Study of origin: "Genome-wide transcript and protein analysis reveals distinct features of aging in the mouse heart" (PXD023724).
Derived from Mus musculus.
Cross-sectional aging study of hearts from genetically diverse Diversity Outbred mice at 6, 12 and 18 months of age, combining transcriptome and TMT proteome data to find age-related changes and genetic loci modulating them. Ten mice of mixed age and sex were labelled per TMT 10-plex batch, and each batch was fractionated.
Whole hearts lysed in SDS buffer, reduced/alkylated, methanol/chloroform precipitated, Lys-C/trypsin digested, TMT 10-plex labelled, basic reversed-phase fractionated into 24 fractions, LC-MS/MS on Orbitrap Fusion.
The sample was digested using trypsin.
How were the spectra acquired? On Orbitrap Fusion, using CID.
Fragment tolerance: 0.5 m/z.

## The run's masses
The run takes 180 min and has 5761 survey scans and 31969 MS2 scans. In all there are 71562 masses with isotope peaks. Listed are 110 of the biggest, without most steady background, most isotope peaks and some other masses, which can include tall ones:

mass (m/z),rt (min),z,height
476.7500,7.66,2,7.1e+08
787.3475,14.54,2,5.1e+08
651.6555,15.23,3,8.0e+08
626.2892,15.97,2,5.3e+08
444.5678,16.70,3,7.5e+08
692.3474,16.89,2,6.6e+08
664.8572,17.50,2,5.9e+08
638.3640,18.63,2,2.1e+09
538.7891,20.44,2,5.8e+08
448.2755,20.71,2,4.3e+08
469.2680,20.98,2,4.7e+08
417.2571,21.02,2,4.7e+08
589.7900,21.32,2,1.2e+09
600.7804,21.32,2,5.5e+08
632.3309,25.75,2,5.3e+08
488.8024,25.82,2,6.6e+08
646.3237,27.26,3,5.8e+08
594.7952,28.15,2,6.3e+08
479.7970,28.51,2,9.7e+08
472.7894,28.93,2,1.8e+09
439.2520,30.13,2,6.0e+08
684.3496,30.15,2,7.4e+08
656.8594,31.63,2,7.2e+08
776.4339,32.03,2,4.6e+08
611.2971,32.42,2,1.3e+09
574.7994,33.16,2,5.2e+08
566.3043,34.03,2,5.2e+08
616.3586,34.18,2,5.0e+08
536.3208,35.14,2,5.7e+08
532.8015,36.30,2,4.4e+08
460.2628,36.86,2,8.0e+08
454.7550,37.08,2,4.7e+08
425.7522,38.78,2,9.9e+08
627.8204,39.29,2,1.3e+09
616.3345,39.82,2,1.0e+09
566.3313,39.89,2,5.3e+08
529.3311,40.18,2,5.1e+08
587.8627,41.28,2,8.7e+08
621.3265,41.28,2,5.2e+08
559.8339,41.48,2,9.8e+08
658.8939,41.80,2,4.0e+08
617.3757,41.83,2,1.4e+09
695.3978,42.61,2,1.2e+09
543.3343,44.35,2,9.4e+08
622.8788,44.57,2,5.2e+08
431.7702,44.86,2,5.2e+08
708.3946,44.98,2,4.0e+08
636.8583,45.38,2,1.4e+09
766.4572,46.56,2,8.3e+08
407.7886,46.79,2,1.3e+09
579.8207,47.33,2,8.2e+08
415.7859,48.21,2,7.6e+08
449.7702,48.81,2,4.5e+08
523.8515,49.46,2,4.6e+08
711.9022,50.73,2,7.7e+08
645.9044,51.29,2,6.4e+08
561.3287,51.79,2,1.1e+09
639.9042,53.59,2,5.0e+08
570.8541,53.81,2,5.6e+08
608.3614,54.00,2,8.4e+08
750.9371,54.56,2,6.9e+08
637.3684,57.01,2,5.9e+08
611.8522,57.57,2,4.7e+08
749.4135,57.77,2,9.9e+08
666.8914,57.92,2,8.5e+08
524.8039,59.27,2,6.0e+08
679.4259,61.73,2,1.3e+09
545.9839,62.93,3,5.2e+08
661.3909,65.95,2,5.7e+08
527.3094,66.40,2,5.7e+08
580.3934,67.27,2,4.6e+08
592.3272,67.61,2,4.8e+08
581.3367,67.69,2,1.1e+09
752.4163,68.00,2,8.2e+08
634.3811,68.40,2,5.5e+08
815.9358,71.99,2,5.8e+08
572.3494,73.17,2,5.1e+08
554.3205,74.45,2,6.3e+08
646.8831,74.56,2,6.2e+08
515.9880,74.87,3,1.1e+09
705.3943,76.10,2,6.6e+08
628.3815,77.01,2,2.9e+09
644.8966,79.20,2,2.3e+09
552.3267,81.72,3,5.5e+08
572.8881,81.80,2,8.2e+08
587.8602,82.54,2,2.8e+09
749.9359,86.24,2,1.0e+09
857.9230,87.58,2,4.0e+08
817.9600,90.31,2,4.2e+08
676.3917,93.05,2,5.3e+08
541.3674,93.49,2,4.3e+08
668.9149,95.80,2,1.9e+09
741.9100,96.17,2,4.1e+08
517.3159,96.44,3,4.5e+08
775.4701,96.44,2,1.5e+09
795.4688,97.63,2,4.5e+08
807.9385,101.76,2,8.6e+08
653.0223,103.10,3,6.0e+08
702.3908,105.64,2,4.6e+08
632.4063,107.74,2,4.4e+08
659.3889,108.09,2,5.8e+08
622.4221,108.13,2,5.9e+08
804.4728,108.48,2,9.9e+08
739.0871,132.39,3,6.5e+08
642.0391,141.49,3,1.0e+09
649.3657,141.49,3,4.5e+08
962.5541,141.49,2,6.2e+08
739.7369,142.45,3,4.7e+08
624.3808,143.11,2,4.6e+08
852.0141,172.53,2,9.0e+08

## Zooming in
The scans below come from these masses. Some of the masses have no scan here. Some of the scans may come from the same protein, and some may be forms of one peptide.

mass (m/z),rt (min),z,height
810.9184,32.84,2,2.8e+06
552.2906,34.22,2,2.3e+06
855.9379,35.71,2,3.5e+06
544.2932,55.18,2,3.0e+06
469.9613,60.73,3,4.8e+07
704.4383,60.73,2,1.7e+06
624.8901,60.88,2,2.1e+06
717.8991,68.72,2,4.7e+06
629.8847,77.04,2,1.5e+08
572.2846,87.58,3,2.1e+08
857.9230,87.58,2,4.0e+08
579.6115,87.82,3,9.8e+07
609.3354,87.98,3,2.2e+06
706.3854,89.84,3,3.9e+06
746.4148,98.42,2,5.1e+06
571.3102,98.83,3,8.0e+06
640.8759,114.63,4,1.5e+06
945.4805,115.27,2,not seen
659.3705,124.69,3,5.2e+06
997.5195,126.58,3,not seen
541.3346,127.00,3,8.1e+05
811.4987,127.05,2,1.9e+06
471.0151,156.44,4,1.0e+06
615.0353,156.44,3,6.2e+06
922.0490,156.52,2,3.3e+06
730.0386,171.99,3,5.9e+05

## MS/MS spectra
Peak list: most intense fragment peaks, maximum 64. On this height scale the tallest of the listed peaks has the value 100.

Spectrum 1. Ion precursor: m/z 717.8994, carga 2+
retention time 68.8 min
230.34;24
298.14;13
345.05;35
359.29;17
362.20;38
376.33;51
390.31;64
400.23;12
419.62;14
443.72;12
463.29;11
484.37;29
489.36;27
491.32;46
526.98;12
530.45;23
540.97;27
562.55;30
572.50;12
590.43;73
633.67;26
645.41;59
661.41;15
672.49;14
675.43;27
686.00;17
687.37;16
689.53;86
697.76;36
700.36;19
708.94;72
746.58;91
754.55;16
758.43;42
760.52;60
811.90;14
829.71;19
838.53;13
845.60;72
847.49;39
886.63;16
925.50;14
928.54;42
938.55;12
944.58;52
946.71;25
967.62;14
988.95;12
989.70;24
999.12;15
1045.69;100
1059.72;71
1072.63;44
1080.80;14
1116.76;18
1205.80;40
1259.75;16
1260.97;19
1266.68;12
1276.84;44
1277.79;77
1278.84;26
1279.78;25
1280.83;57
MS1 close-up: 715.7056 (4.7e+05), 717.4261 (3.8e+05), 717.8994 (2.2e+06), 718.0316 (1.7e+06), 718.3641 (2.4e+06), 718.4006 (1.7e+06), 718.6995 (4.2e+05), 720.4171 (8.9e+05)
Top candidate: (+229.16)-C(+57.02)TVVASVLGSGR
Estimated probability: 0.99
Fragment matches: 359.29 = y_4-NH3, 362.20 = a_1, 376.33 = y_4, 390.31 = b_1, 463.29 = a_2, 489.36 = y_5, 491.32 = b_2, 562.55 = a_3, 572.50 = b_3-H2O, 590.43 = b_3, 661.41 = a_4, 672.49 = b_4-NH3, 675.43 = y_7, 689.53 = b_4, 708.94 = precursor-H2O²⁺, 746.58 = y_8, 760.52 = b_5, 845.60 = y_9, 847.49 = b_6, 944.58 = y_10, 946.71 = b_7, 1045.69 = y_11, 1059.72 = b_8, 1116.76 = b_9

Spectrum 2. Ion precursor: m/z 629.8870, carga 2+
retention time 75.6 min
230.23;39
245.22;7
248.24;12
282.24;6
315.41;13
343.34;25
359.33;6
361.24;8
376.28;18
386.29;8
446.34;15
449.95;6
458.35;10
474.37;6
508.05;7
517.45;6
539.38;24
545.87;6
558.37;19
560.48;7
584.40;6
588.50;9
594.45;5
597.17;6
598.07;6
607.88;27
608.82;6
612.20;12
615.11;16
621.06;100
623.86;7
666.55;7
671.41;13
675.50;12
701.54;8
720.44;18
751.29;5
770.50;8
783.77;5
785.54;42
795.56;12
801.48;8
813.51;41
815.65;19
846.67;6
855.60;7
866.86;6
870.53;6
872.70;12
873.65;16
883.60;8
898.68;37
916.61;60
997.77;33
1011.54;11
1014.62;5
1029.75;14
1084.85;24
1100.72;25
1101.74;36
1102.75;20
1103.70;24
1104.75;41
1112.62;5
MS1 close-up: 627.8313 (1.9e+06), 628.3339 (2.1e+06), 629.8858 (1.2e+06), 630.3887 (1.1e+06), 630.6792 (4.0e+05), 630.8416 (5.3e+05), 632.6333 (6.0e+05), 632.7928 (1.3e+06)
Top candidate: (+229.16)-LTNLNLVSR
Estimated probability: 0.99
Fragment matches: 245.22 = y_2-NH3, 315.41 = a_1, 343.34 = b_1, 361.24 = y_3, 474.37 = y_4, 558.37 = b_3, 588.50 = y_5, 621.06 = precursor-H2O²⁺, 671.41 = b_4, 701.54 = y_6, 785.54 = b_5, 815.65 = y_7, 898.68 = b_6, 916.61 = y_8, 997.77 = b_7, 1084.85 = b_8

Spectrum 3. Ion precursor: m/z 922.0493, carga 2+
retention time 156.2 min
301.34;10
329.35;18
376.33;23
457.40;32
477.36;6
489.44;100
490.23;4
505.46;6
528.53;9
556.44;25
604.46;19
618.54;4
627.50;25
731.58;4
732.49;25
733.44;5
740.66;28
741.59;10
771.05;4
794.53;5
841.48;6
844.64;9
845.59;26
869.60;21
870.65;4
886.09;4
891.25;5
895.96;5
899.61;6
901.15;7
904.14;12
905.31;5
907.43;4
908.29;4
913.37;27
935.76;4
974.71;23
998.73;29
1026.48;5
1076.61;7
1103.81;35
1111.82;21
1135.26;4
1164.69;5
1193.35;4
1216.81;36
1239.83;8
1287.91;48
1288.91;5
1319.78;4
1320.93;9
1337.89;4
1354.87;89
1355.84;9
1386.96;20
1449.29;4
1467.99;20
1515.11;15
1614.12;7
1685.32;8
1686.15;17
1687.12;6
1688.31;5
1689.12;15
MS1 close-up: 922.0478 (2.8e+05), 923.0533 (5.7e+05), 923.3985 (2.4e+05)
Top candidate: (+229.16)-VQVALEELQDLK(+229.16)
Estimated probability: 0.99
Fragment matches: 301.34 = a_1, 329.35 = b_1, 376.33 = y_1, 457.40 = b_2, 489.44 = y_2, 528.53 = a_3, 556.44 = b_3, 604.46 = y_3, 627.50 = b_4, 732.49 = y_4, 733.44 = y_4 iso1, 740.66 = b_5, 741.59 = b_5 iso1, 845.59 = y_5, 869.60 = b_6, 870.65 = b_6 iso1, 913.37 = precursor-H2O²⁺, 974.71 = y_6, 998.73 = b_7, 1103.81 = y_7, 1111.82 = b_8, 1216.81 = y_8, 1239.83 = b_9, 1287.91 = y_9, 1288.91 = y_9 iso1, 1337.89 = b_10-NH3, 1354.87 = b_10, 1355.84 = b_10 iso1, 1386.96 = y_10, 1467.99 = b_11, 1515.11 = y_11

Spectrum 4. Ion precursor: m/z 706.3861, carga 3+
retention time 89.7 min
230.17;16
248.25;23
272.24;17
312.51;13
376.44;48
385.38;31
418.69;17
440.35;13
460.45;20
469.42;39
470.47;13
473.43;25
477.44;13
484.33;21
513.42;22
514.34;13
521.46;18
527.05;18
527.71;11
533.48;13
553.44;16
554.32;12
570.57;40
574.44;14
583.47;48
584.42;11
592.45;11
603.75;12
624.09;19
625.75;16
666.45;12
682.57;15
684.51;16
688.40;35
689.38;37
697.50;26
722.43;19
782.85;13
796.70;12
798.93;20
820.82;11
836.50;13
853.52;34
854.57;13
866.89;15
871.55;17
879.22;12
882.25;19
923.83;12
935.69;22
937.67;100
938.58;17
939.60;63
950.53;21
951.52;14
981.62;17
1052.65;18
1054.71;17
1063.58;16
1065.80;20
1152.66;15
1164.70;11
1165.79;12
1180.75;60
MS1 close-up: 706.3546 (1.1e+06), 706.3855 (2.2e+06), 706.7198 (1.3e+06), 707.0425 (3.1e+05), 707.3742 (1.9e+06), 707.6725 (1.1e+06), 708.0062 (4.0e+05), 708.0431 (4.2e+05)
Top candidate: (+229.16)-TSSM(+15.99)TEGLQPASVVVLPR
Estimated probability: 0.99
Fragment matches: 272.24 = y_2, 385.38 = y_3, 469.42 = y_9²⁺, 477.44 = a_3, 484.33 = y_4, 533.48 = y_10²⁺, 583.47 = y_5, 584.42 = y_5 iso1, 682.57 = y_6, 923.83 = b_16²⁺, 937.67 = y_9, 938.58 = y_9 iso1, 939.60 = b_7, 1052.65 = b_8, 1065.80 = y_10, 1180.75 = b_9

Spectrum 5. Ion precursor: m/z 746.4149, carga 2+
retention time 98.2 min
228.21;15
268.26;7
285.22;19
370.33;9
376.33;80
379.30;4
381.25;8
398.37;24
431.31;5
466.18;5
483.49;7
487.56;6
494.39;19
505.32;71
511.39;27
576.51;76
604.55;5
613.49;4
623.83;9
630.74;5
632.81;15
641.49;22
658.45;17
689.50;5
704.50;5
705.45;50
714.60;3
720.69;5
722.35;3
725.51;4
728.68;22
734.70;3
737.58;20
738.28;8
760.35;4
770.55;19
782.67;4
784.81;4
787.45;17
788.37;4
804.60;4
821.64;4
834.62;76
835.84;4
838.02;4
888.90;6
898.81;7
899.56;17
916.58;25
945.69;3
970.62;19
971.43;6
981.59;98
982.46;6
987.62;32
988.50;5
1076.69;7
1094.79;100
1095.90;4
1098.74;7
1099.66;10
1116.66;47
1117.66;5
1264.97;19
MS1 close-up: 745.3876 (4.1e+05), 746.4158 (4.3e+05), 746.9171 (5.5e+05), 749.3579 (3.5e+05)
Top candidate: NIGILFEEAEK(+229.16)
Estimated probability: 0.99
Fragment matches: 228.21 = b_2, 268.26 = b_3-NH3, 285.22 = b_3, 370.33 = a_4, 376.33 = y_1, 381.25 = b_4-NH3, 398.37 = b_4, 483.49 = a_5, 494.39 = b_5-NH3, 505.32 = y_2, 511.39 = b_5, 576.51 = y_3, 604.55 = y_8²⁺, 632.81 = y_9²⁺, 641.49 = b_6-NH3, 658.45 = b_6, 689.50 = y_10²⁺, 705.45 = y_4, 737.58 = precursor-H2O²⁺, 770.55 = b_7-NH3, 787.45 = b_7, 788.37 = b_7 iso1, 834.62 = y_5, 899.56 = b_8-NH3, 916.58 = b_8, 970.62 = b_9-NH3, 971.43 = b_9-NH3 iso1, 981.59 = y_6, 982.46 = y_6 iso1, 987.62 = b_9, 988.50 = b_9 iso1, 1076.69 = y_7-H2O, 1094.79 = y_7, 1095.90 = y_7 iso1, 1098.74 = b_10-H2O, 1099.66 = b_10-NH3, 1116.66 = b_10, 1117.66 = b_10 iso1

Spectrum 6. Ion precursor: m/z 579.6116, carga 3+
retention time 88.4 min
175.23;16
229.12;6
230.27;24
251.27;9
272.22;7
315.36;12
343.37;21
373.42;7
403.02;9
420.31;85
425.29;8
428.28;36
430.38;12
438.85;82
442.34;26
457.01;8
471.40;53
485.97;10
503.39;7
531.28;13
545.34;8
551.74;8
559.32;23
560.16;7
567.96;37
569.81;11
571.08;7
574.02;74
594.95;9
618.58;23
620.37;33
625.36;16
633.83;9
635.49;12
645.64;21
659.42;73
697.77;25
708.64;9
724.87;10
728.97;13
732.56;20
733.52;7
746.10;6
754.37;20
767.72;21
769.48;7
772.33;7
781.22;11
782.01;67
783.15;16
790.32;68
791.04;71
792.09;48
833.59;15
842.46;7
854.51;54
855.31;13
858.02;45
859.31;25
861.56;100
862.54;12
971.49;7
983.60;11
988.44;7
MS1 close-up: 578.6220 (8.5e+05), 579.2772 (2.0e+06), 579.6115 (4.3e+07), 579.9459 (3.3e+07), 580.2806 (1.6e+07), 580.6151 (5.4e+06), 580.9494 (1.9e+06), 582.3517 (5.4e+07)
Top candidate: (+229.16)-IQFNESFAEMNR, carrying a sodium ion in place of a proton (+21.982 Da) at an undetermined site
Estimated probability: 0.90
Fragment matches: 175.23 = y_1, 272.22 = y_2-NH3, 315.36 = a_1, 343.37 = b_1, 420.31 = y_3, 471.40 = b_2, 485.97 = b_6²⁺, 503.39 = y_8²⁺, 531.28 = y_4-H2O, 559.32 = b_7²⁺, 574.02 = precursor-H2O³⁺, 594.95 = b_8²⁺, 618.58 = b_3, 620.37 = y_5, 633.83 = y_10²⁺, 659.42 = b_9²⁺, 697.77 = y_11²⁺, 724.87 = b_10²⁺, 732.56 = b_4, 733.52 = b_4 iso1, 782.01 = b_11²⁺, 854.51 = y_7, 855.31 = y_7 iso1, 988.44 = y_8-NH3

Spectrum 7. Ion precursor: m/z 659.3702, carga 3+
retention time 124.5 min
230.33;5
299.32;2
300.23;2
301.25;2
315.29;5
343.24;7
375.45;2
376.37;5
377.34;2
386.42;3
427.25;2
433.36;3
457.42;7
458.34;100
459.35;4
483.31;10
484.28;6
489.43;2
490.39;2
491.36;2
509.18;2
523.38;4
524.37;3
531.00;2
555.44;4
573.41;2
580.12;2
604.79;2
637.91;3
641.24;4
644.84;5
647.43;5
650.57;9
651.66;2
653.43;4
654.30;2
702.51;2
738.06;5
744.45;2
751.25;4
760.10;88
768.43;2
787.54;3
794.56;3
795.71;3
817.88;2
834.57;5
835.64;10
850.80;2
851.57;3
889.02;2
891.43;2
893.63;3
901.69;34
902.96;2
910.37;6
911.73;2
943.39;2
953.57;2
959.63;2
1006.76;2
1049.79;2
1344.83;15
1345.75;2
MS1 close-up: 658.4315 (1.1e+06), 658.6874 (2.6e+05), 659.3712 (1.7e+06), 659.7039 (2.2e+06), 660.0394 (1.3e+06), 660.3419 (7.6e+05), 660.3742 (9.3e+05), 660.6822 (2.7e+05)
Top candidate: (+229.16)-IDPVNGQITTIAVLDR + a sodium ion in place of a proton (+21.982 Da) (site open)
Estimated probability: 0.90
Fragment matches: 315.29 = a_1, 343.24 = b_1, 458.34 = b_2, 459.35 = b_2 iso1, 555.44 = b_3, 604.79 = y_11²⁺, 760.10 = y_14²⁺, 768.43 = b_5, 901.69 = b_15²⁺, 910.37 = y_8

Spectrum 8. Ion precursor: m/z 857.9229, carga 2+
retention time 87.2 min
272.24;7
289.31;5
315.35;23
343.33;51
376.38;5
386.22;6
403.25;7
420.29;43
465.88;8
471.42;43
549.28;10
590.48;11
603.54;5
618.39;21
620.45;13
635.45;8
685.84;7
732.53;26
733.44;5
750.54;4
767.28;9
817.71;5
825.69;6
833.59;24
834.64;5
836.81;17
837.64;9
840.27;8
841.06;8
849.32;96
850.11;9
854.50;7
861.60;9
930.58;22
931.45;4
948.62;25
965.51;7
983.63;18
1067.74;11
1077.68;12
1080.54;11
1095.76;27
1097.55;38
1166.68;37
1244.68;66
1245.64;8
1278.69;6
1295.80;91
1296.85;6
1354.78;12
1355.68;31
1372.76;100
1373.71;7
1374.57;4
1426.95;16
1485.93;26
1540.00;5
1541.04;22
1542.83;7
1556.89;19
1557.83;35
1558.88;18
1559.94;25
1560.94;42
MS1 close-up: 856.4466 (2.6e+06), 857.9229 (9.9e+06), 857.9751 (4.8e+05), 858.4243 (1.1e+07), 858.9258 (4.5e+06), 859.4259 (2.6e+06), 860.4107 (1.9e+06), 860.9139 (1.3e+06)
Relative to scan 6, this peptide measures about 21.98 Da lighter. The peaks in common include that scan's b_1, b_2, b_3, b_4, y_3, y_5 and y_7.
Top candidate: (+229.16)-IQFNESFAEMNR
Estimated probability: 0.99
Fragment matches: 272.24 = y_2-NH3, 289.31 = y_2, 315.35 = a_1, 343.33 = b_1, 403.25 = y_3-NH3, 420.29 = y_3, 471.42 = b_2, 549.28 = y_4, 590.48 = a_3, 618.39 = b_3, 620.45 = y_5, 732.53 = b_4, 733.44 = b_4 iso1, 750.54 = y_6-NH3, 833.59 = a_5, 849.32 = precursor-H2O²⁺, 854.50 = y_7, 861.60 = b_5, 930.58 = b_6-H2O, 931.45 = b_6-H2O iso1, 948.62 = b_6, 965.51 = y_8-H2O, 983.63 = y_8, 1077.68 = b_7-H2O, 1080.54 = y_9-NH3, 1095.76 = b_7, 1097.55 = y_9, 1166.68 = b_8, 1244.68 = y_10, 1245.64 = y_10 iso1, 1278.69 = b_9-NH3, 1295.80 = b_9, 1296.85 = b_9 iso1, 1354.78 = y_11-H2O, 1355.68 = y_11-NH3, 1372.76 = y_11, 1373.71 = y_11 iso1

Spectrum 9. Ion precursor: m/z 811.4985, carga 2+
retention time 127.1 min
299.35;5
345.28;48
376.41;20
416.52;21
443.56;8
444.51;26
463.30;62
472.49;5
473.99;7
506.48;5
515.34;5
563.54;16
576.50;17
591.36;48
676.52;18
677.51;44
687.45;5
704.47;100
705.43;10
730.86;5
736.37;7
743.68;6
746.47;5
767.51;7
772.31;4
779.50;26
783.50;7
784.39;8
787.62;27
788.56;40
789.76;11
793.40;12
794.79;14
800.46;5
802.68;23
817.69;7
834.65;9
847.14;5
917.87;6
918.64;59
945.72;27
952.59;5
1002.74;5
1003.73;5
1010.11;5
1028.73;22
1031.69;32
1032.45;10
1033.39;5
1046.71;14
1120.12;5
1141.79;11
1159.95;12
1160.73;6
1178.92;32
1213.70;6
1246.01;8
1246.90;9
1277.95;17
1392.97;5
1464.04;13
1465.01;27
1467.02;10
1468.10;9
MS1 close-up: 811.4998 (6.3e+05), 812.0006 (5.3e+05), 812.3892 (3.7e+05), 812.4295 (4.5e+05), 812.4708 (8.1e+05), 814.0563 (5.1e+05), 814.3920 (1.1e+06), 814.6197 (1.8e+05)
Top candidate: (+229.16)-DVFIIQTISK(+229.16)
Estimated probability: 0.99
Fragment matches: 345.28 = b_1, 376.41 = y_1, 444.51 = b_2, 463.30 = y_2, 563.54 = a_3, 576.50 = y_3, 591.36 = b_3, 676.52 = a_4, 677.51 = y_4, 687.45 = b_4-NH3, 704.47 = b_4, 705.43 = b_4 iso1, 787.62 = y_5-H2O, 788.56 = y_5-NH3, 789.76 = y_5-NH3 iso1, 802.68 = precursor-H2O²⁺, 817.69 = b_5, 918.64 = y_6, 945.72 = b_6, 1028.73 = b_7-H2O, 1031.69 = y_7, 1046.71 = b_7, 1141.79 = b_8-H2O, 1178.92 = y_8, 1246.90 = b_9, 1277.95 = y_9

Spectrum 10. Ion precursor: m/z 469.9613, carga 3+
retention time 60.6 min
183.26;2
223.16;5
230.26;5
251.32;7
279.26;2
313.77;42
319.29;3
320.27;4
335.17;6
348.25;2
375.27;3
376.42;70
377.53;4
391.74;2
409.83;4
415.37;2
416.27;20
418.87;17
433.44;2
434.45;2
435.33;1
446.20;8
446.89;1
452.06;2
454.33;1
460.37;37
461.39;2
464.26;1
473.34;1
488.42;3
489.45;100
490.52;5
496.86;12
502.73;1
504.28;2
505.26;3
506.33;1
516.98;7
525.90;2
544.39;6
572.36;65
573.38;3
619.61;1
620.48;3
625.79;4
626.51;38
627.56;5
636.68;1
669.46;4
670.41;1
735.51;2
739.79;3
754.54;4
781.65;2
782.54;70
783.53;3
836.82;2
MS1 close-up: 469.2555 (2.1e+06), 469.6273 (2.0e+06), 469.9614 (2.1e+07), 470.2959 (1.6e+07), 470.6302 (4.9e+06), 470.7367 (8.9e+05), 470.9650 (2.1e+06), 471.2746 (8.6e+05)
Top candidate: (+229.16)-ADGVPIHLK(+229.16)
Estimated probability: 0.99
Fragment matches: 313.77 = y_3²⁺, 376.42 = y_1, 377.53 = y_1 iso1, 416.27 = b_2, 418.87 = y_5²⁺, 460.37 = b_7²⁺, 489.45 = y_2, 490.52 = y_2 iso1, 496.86 = y_7²⁺, 516.98 = b_8²⁺, 572.36 = b_4, 573.38 = b_4 iso1, 626.51 = y_3, 627.56 = y_3 iso1, 669.46 = b_5, 670.41 = b_5 iso1, 782.54 = b_6, 783.53 = b_6 iso1

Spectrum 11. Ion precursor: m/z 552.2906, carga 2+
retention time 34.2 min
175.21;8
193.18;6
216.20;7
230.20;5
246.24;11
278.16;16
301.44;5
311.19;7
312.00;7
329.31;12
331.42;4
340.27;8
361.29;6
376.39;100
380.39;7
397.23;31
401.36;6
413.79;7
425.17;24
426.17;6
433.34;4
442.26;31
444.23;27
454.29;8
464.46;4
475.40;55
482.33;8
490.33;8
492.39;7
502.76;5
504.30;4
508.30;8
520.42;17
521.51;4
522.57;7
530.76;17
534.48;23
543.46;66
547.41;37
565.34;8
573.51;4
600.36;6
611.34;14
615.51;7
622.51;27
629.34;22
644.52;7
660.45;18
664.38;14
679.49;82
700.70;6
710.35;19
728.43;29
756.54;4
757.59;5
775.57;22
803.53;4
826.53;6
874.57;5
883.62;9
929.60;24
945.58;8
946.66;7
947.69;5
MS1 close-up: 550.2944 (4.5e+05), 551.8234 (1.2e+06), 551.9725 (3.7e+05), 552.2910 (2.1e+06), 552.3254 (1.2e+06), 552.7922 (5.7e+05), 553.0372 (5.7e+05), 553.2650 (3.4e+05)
Top candidate: GYGFGM(+15.99)VK(+229.16)
Estimated probability: 0.99
Fragment matches: 193.18 = a_2, 278.16 = b_3, 340.27 = y_4²⁺, 376.39 = y_1, 413.79 = y_5²⁺, 425.17 = b_4, 426.17 = b_4 iso1, 442.26 = y_6²⁺, 454.29 = a_5, 475.40 = y_2, 482.33 = b_5, 543.46 = precursor-H2O²⁺, 611.34 = b_6-H2O, 622.51 = y_3, 629.34 = b_6, 679.49 = y_4, 710.35 = b_7-H2O, 728.43 = b_7, 826.53 = y_5, 883.62 = y_6

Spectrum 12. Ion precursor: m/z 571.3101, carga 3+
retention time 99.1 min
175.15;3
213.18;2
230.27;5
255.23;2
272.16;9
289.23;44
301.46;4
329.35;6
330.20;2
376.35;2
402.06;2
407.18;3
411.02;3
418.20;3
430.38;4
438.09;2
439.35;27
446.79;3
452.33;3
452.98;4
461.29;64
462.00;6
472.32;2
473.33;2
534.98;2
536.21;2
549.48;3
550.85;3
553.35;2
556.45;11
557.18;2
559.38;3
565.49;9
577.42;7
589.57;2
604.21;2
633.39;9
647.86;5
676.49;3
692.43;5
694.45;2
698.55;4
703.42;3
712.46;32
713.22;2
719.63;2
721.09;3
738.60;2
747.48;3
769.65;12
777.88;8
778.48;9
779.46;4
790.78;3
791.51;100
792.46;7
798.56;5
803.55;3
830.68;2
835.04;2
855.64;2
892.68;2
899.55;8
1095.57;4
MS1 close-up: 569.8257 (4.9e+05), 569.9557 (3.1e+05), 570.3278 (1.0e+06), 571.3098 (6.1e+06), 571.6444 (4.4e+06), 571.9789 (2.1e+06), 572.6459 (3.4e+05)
Top candidate: (+229.16)-VTFVDTPGIIENR + a sodium ion in place of a proton (+21.982 Da) (site open)
Estimated probability: 0.90
Fragment matches: 175.15 = y_1, 272.16 = y_2-NH3, 289.23 = y_2, 329.35 = b_1, 411.02 = y_7²⁺, 430.38 = b_2, 446.79 = b_6²⁺, 461.29 = y_8²⁺, 549.48 = a_3, 553.35 = y_4, 565.49 = precursor-H2O³⁺, 577.42 = b_3, 676.49 = b_4, 692.43 = y_12²⁺, 703.42 = b_11-H2O²⁺, 712.46 = b_11²⁺, 769.65 = b_12²⁺, 791.51 = b_5, 792.46 = b_5 iso1, 892.68 = b_6

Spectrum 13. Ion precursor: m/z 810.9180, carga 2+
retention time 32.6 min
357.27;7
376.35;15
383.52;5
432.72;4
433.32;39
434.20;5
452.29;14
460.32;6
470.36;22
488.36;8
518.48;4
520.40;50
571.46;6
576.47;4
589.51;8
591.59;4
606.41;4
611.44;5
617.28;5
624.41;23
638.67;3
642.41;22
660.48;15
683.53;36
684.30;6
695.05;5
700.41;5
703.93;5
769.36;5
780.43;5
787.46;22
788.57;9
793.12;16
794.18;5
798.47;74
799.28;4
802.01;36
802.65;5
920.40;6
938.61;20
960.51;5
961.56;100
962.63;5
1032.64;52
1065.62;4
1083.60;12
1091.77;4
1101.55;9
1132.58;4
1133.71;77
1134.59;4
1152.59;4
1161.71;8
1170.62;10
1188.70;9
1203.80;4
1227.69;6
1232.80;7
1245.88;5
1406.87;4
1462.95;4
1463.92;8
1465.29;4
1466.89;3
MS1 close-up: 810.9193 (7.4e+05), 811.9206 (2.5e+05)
Top candidate: LTSSVTAYDYSGK(+229.16)
Estimated probability: 0.99
Fragment matches: 376.35 = y_1, 433.32 = y_2, 434.20 = y_2 iso1, 460.32 = a_5, 470.36 = b_5-H2O, 488.36 = b_5, 520.40 = y_3, 571.46 = b_6-H2O, 589.51 = b_6, 642.41 = b_7-H2O, 660.48 = b_7, 683.53 = y_4, 703.93 = y_11²⁺, 780.43 = y_5-H2O, 798.47 = y_5, 799.28 = y_5 iso1, 802.01 = precursor-H2O²⁺, 938.61 = b_9, 961.56 = y_6, 962.63 = y_6 iso1, 1032.64 = y_7, 1083.60 = b_10-H2O, 1101.55 = b_10, 1133.71 = y_8, 1134.59 = y_8 iso1, 1170.62 = b_11-H2O, 1188.70 = b_11, 1227.69 = b_12-H2O, 1232.80 = y_9, 1406.87 = y_11

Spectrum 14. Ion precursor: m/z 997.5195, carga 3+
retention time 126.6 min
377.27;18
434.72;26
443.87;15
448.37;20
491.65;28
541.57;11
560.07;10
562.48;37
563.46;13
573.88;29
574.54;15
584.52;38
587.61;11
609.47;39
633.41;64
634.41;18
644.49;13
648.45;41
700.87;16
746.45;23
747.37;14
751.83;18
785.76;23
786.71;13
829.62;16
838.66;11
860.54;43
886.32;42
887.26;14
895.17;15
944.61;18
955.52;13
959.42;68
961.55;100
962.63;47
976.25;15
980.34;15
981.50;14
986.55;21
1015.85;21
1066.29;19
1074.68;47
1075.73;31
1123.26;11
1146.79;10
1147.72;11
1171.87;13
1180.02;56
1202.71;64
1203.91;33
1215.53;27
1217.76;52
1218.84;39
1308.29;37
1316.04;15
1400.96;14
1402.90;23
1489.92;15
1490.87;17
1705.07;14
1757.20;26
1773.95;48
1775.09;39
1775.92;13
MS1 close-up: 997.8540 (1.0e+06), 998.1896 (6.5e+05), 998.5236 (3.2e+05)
Top candidate: (+229.16)-FAAEHTIFAS(-18.01)NTSSLQITNIANATTR
Estimated probability: 0.85
Also possible: something unlisted - 0.15
Fragment matches: 377.27 = y_3 or b_1, 443.87 = b_6²⁺, 448.37 = y_4 or b_2, 562.48 = y_5, 563.46 = y_5 iso1, 573.88 = b_8²⁺, 609.47 = b_9²⁺, 633.41 = y_6, 634.41 = y_6 iso1, 648.45 = b_4, 700.87 = b_11²⁺, 746.45 = y_7, 747.37 = y_7 iso1, 829.62 = b_14-H2O²⁺, 838.66 = b_14²⁺, 860.54 = y_8, 895.17 = b_15²⁺, 944.61 = y_9-NH3, 959.42 = b_16²⁺, 961.55 = y_9, 962.63 = y_9 iso1, 1015.85 = b_17²⁺, 1066.29 = b_18²⁺, 1074.68 = y_10, 1075.73 = y_10 iso1, 1123.26 = b_19²⁺, 1146.79 = b_8, 1180.02 = b_20²⁺, 1202.71 = y_11, 1215.53 = b_21²⁺, 1217.76 = b_9, 1218.84 = b_9 iso1, 1402.90 = y_13, 1489.92 = y_14, 1490.87 = y_14 iso1, 1705.07 = y_16, 1773.95 = y_17, 1775.09 = y_17 iso1

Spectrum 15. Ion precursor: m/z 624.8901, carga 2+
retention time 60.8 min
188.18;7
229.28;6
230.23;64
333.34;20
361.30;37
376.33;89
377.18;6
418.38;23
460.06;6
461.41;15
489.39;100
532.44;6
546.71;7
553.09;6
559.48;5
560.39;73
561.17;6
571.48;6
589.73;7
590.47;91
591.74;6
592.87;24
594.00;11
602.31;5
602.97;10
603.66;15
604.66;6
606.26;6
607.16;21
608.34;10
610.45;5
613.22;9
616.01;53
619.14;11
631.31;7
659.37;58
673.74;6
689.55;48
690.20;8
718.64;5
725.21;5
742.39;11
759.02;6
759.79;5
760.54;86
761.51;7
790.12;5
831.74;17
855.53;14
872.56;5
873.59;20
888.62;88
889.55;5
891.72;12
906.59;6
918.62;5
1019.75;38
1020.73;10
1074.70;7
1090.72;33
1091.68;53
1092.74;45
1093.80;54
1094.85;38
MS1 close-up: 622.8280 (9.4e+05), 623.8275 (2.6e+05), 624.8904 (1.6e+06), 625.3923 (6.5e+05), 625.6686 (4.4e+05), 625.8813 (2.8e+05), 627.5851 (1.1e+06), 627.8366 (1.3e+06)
Top candidate: (+229.16)-MGAAVTLK(+229.16)
Estimated probability: 0.99
Fragment matches: 333.34 = a_1, 361.30 = b_1, 376.33 = y_1, 377.18 = y_1 iso1, 418.38 = b_2, 461.41 = a_3, 489.39 = y_2 or b_3, 532.44 = a_4, 560.39 = b_4, 590.47 = y_3, 616.01 = precursor-H2O²⁺, 659.37 = b_5, 689.55 = y_4, 742.39 = b_6-H2O, 760.54 = y_5, 761.51 = y_5 iso1, 831.74 = y_6, 855.53 = b_7-H2O, 873.59 = b_7, 888.62 = y_7, 889.55 = y_7 iso1

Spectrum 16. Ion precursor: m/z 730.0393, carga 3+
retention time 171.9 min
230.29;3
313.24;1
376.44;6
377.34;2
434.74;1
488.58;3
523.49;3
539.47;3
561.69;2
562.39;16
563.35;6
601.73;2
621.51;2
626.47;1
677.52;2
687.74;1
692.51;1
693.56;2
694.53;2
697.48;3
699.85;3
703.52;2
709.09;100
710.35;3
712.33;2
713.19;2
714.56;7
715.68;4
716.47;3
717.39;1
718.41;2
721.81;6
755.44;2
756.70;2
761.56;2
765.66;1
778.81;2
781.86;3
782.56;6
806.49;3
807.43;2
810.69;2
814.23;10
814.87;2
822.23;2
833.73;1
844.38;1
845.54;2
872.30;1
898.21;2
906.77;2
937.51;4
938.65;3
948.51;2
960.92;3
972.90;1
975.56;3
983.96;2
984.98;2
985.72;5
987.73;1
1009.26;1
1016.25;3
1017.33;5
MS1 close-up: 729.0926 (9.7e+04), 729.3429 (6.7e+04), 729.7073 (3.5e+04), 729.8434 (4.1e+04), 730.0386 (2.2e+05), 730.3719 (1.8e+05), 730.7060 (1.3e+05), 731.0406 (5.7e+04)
Top candidate: not identified

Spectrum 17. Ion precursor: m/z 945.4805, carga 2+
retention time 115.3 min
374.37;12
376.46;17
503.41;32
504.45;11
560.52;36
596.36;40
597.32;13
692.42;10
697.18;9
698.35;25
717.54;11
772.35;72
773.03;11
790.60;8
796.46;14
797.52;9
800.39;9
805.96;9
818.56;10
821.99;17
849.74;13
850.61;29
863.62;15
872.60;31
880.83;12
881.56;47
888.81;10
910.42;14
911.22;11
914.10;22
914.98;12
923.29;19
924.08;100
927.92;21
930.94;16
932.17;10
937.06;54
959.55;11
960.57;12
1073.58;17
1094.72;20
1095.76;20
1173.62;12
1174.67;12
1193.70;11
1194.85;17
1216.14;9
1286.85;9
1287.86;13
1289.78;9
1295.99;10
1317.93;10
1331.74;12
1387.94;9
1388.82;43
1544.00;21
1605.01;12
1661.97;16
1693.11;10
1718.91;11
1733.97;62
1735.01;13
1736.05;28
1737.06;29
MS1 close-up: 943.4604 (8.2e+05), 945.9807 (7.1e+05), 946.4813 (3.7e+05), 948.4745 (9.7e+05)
Top candidate: (+229.16)-GSETLTLYVTPEVTE plus a sodium ion in place of a proton (+21.982 Da), site not determined
Estimated probability: 0.90
Fragment matches: 374.37 = b_2, 503.41 = b_3, 504.45 = b_3 iso1, 596.36 = y_5, 597.32 = y_5 iso1, 697.18 = y_6, 717.54 = b_5, 790.60 = a_6, 796.46 = y_7, 797.52 = y_7 iso1, 800.39 = b_6-H2O, 818.56 = b_6, 959.55 = y_8, 1094.72 = b_8, 1173.62 = y_10, 1193.70 = b_9, 1286.85 = y_11, 1387.94 = y_12

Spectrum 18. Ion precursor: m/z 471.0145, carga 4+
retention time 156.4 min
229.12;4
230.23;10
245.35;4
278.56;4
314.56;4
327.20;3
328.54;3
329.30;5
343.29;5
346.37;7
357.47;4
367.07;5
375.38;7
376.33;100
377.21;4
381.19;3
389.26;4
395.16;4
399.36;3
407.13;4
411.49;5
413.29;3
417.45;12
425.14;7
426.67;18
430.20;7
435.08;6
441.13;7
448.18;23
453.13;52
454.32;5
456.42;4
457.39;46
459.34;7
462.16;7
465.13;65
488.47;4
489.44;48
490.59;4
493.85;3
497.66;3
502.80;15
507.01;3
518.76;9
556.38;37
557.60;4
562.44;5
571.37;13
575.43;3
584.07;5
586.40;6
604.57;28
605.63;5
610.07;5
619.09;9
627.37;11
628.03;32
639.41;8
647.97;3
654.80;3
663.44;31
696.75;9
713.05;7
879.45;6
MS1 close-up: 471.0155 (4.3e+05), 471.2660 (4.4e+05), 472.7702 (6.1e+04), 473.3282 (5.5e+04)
Against scan 3, the neutral mass is about 37.94 Da heavier. Recurring here: that scan's b_1, b_2, b_3, b_4, y_1, y_2 and y_3.
Top candidate: (+229.16)-VQVALEELQDLK(+229.16) + a calcium ion in place of two protons (+37.947 Da) (site open)
Estimated probability: 0.90
Fragment matches: 329.30 = b_1, 376.33 = y_1, 377.21 = y_1 iso1, 457.39 = b_2, 489.44 = y_2, 490.59 = y_2 iso1, 518.76 = b_7²⁺, 556.38 = b_3, 571.37 = y_7²⁺, 586.40 = y_3-H2O, 604.57 = y_3, 605.63 = y_3 iso1, 619.09 = y_8-H2O²⁺, 627.37 = b_4, 628.03 = y_8²⁺, 639.41 = b_9²⁺, 663.44 = y_9²⁺, 696.75 = b_10²⁺, 713.05 = y_10²⁺

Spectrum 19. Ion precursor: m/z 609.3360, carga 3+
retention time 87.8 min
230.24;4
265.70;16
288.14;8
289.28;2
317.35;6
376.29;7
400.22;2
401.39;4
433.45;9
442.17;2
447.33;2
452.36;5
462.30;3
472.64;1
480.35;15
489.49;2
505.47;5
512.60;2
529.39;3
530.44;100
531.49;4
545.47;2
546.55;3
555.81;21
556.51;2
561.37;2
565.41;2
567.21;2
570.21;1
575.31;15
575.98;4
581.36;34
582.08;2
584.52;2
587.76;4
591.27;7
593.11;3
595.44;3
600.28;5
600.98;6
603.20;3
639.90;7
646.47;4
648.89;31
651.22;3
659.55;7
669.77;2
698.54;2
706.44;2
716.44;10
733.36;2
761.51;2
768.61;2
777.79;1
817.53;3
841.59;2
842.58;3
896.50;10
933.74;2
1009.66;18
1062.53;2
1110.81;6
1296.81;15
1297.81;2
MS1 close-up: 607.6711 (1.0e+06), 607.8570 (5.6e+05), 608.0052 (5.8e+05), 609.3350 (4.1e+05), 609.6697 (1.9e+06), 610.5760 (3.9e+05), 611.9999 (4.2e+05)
Top candidate: (+229.16)-DSITSYLTGEPGK(+229.16)
Estimated probability: 0.99
Fragment matches: 265.70 = y_3²⁺, 317.35 = a_1, 376.29 = y_1, 433.45 = y_2, 505.47 = b_7²⁺, 530.44 = y_3, 531.49 = y_3 iso1, 555.81 = b_8²⁺, 575.31 = b_9-H2O²⁺, 584.52 = b_9²⁺, 639.90 = b_10-H2O²⁺, 646.47 = b_4, 648.89 = b_10²⁺, 659.55 = y_4, 716.44 = y_5, 817.53 = y_6, 896.50 = b_6, 1009.66 = b_7, 1110.81 = b_8, 1296.81 = b_10, 1297.81 = b_10 iso1

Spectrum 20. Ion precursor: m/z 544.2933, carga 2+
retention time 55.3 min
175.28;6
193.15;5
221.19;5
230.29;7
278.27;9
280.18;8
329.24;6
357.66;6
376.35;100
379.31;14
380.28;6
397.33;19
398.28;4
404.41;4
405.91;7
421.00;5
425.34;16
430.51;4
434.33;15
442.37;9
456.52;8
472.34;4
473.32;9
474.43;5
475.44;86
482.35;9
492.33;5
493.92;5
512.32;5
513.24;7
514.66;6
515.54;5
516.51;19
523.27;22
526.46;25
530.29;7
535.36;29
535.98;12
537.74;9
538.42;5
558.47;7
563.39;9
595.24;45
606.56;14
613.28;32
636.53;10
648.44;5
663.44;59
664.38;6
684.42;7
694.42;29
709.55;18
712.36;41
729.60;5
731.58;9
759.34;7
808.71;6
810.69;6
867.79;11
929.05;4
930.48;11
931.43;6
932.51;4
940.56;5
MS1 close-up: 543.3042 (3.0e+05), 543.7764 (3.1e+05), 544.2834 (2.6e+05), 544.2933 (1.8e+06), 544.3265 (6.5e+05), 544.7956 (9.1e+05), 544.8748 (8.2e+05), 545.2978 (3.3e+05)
Compared with scan 11, this peptide measures about 15.99 Da lighter. Shared peaks include that scan's b_3, b_4, b_5, y_1 and y_2. Moved by the same mass: scan 11's b_6 to 613.28, b_7 to 712.36, y_3 to 606.56, y_4 to 663.44, y_5 to 810.69.
Top candidate: GYGFGMVK(+229.16)
Estimated probability: 0.99
Fragment matches: 193.15 = a_2, 221.19 = b_2, 278.27 = b_3, 376.35 = y_1, 405.91 = y_5²⁺, 425.34 = b_4, 434.33 = y_6²⁺, 475.44 = y_2, 482.35 = b_5, 535.36 = precursor-H2O²⁺, 595.24 = b_6-H2O, 606.56 = y_3, 613.28 = b_6, 663.44 = y_4, 664.38 = y_4 iso1, 684.42 = a_7, 694.42 = b_7-H2O, 712.36 = b_7, 810.69 = y_5

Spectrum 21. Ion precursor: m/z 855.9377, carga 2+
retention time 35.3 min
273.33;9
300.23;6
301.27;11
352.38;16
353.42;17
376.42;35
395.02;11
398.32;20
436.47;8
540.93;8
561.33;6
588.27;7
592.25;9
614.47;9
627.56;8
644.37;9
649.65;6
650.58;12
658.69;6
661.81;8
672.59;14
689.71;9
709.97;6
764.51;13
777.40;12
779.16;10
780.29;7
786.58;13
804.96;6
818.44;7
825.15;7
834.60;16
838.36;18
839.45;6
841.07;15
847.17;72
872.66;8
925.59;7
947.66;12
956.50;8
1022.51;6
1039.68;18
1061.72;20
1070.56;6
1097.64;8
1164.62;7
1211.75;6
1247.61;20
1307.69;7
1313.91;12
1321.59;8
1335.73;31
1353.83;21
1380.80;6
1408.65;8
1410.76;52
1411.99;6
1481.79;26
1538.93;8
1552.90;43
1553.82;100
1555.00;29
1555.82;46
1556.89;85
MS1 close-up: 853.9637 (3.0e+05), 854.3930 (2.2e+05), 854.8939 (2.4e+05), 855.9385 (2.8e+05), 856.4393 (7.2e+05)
Top candidate: (+229.16)-AYGENIGYSEK(+229.16), carrying a sodium ion in place of a proton (+21.982 Da) at an undetermined site
Estimated probability: 0.90
Fragment matches: 273.33 = a_1, 301.27 = b_1, 376.42 = y_1, 436.47 = a_2, 614.47 = y_3, 650.58 = b_4, 764.51 = b_5, 777.40 = y_4, 834.60 = y_5, 847.17 = precursor-H2O²⁺, 947.66 = y_6, 1061.72 = y_7, 1097.64 = b_8, 1247.61 = y_9, 1307.69 = a_10, 1335.73 = b_10, 1410.76 = y_10

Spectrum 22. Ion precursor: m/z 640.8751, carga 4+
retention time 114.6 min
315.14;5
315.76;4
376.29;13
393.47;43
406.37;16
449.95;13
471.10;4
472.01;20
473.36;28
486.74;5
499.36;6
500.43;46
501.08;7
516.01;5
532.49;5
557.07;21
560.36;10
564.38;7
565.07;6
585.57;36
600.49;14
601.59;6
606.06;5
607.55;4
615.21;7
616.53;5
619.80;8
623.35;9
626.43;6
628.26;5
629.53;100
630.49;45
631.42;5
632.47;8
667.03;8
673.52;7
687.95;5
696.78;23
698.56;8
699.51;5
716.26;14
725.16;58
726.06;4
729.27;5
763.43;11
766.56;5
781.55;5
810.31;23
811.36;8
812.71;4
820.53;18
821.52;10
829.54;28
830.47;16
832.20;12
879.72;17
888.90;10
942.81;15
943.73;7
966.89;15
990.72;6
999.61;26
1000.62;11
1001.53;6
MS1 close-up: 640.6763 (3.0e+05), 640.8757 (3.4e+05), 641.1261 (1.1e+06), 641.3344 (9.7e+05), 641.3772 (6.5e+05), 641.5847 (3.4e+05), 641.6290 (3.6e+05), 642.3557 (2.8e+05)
Top candidate: (+229.16)-VN(+0.98)NASLIGLGYTQTLRPGVK(+229.16)
Estimated probability: 0.45
Also possible: (+229.16)-VNN(+0.98)ASLIGLGYTQTLRPGVK(+229.16) - 0.45
Positional isomers that this scan does not fully resolve.
Fragment matches under the best match: 376.29 = y_1, 393.47 = y_5²⁺, 449.95 = y_6²⁺, 500.43 = y_7²⁺ or b_8²⁺, 532.49 = y_3, 585.57 = b_10²⁺, 629.53 = y_4, 630.49 = y_4 iso1, 667.03 = b_11²⁺, 696.78 = y_10²⁺, 716.26 = b_5 or y_11-H2O²⁺, 725.16 = y_11²⁺, 810.31 = y_13²⁺, 829.54 = b_6, 830.47 = b_6 iso1, 832.20 = b_14²⁺, 879.72 = b_15-H2O²⁺, 888.90 = b_15²⁺, 966.89 = y_16²⁺ or b_16²⁺, 999.61 = y_7 or b_8

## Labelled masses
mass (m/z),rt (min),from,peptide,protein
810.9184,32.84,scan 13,LTSSVTAYDYSGK(+229.16),Cox7a2l
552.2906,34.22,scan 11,GYGFGM(+15.99)VK(+229.16),Vdac3
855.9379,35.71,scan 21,"(+229.16)-AYGENIGYSEK(+229.16), carrying a sodium ion in place of a proton (+21.982 Da) at an undetermined site",Atp1b1
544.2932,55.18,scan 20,GYGFGMVK(+229.16),Vdac3
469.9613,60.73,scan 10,(+229.16)-ADGVPIHLK(+229.16),Cox7a2l
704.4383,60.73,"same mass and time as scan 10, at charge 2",(+229.16)-ADGVPIHLK(+229.16),Cox7a2l
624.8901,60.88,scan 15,(+229.16)-MGAAVTLK(+229.16),Coq9
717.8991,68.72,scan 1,(+229.16)-C(+57.02)TVVASVLGSGR,Nlrx1
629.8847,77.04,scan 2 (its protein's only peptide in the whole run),(+229.16)-LTNLNLVSR,Abhd18 (rests on one peptide)
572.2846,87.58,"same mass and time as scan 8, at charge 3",(+229.16)-IQFNESFAEMNR,Cox4i1
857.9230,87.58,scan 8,(+229.16)-IQFNESFAEMNR,Cox4i1
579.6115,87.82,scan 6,"(+229.16)-IQFNESFAEMNR, carrying a sodium ion in place of a proton (+21.982 Da) at an undetermined site",Cox4i1
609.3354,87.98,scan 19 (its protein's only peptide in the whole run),(+229.16)-DSITSYLTGEPGK(+229.16),Ank3 (rests on one peptide)
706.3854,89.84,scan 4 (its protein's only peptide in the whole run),(+229.16)-TSSM(+15.99)TEGLQPASVVVLPR,Dglucy (rests on one peptide)
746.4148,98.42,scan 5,NIGILFEEAEK(+229.16),Lamb1
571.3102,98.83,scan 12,(+229.16)-VTFVDTPGIIENR with a sodium ion in place of a proton (+21.982 Da); the site is not settled,Srl (or a close relative)
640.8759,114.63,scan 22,(+229.16)-VN(+0.98)NASLIGLGYTQTLRPGVK(+229.16) (site uncertain),Vdac3
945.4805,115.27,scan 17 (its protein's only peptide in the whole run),(+229.16)-GSETLTLYVTPEVTE with a sodium ion in place of a proton (+21.982 Da) (unlocalised),Htra2 (rests on one peptide)
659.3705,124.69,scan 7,"(+229.16)-IDPVNGQITTIAVLDR and a sodium ion in place of a proton (+21.982 Da), position not fixed by the fragments",Cdh2
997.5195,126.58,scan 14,(+229.16)-FAAEHTIFAS(-18.01)NTSSLQITNIANATTR,Hadh
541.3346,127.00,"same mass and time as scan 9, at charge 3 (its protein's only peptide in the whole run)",(+229.16)-DVFIIQTISK(+229.16),Prpsap2 (rests on one peptide)
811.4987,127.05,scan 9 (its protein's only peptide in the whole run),(+229.16)-DVFIIQTISK(+229.16),Prpsap2 (rests on one peptide)
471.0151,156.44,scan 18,(+229.16)-VQVALEELQDLK(+229.16) with a calcium ion in place of two protons (+37.947 Da); the site is not settled,Dync1h1
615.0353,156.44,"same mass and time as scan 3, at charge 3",(+229.16)-VQVALEELQDLK(+229.16),Dync1h1
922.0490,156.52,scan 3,(+229.16)-VQVALEELQDLK(+229.16),Dync1h1
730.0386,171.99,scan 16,unassigned,-

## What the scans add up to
- Scans 10 and 13: 2 peptides of Cytochrome c oxidase subunit 7A2-like, mitochondrial (Cox7a2l, Q99KD6). These scans cover residues 44-56 and 69-77 of its 113 residues.
- Scans 11, 20 and 22: 2 peptides of Non-selective voltage-gated ion channel VDAC3 (Vdac3, Q60931). These scans cover residues 21-28 and 237-256 of its 283 residues.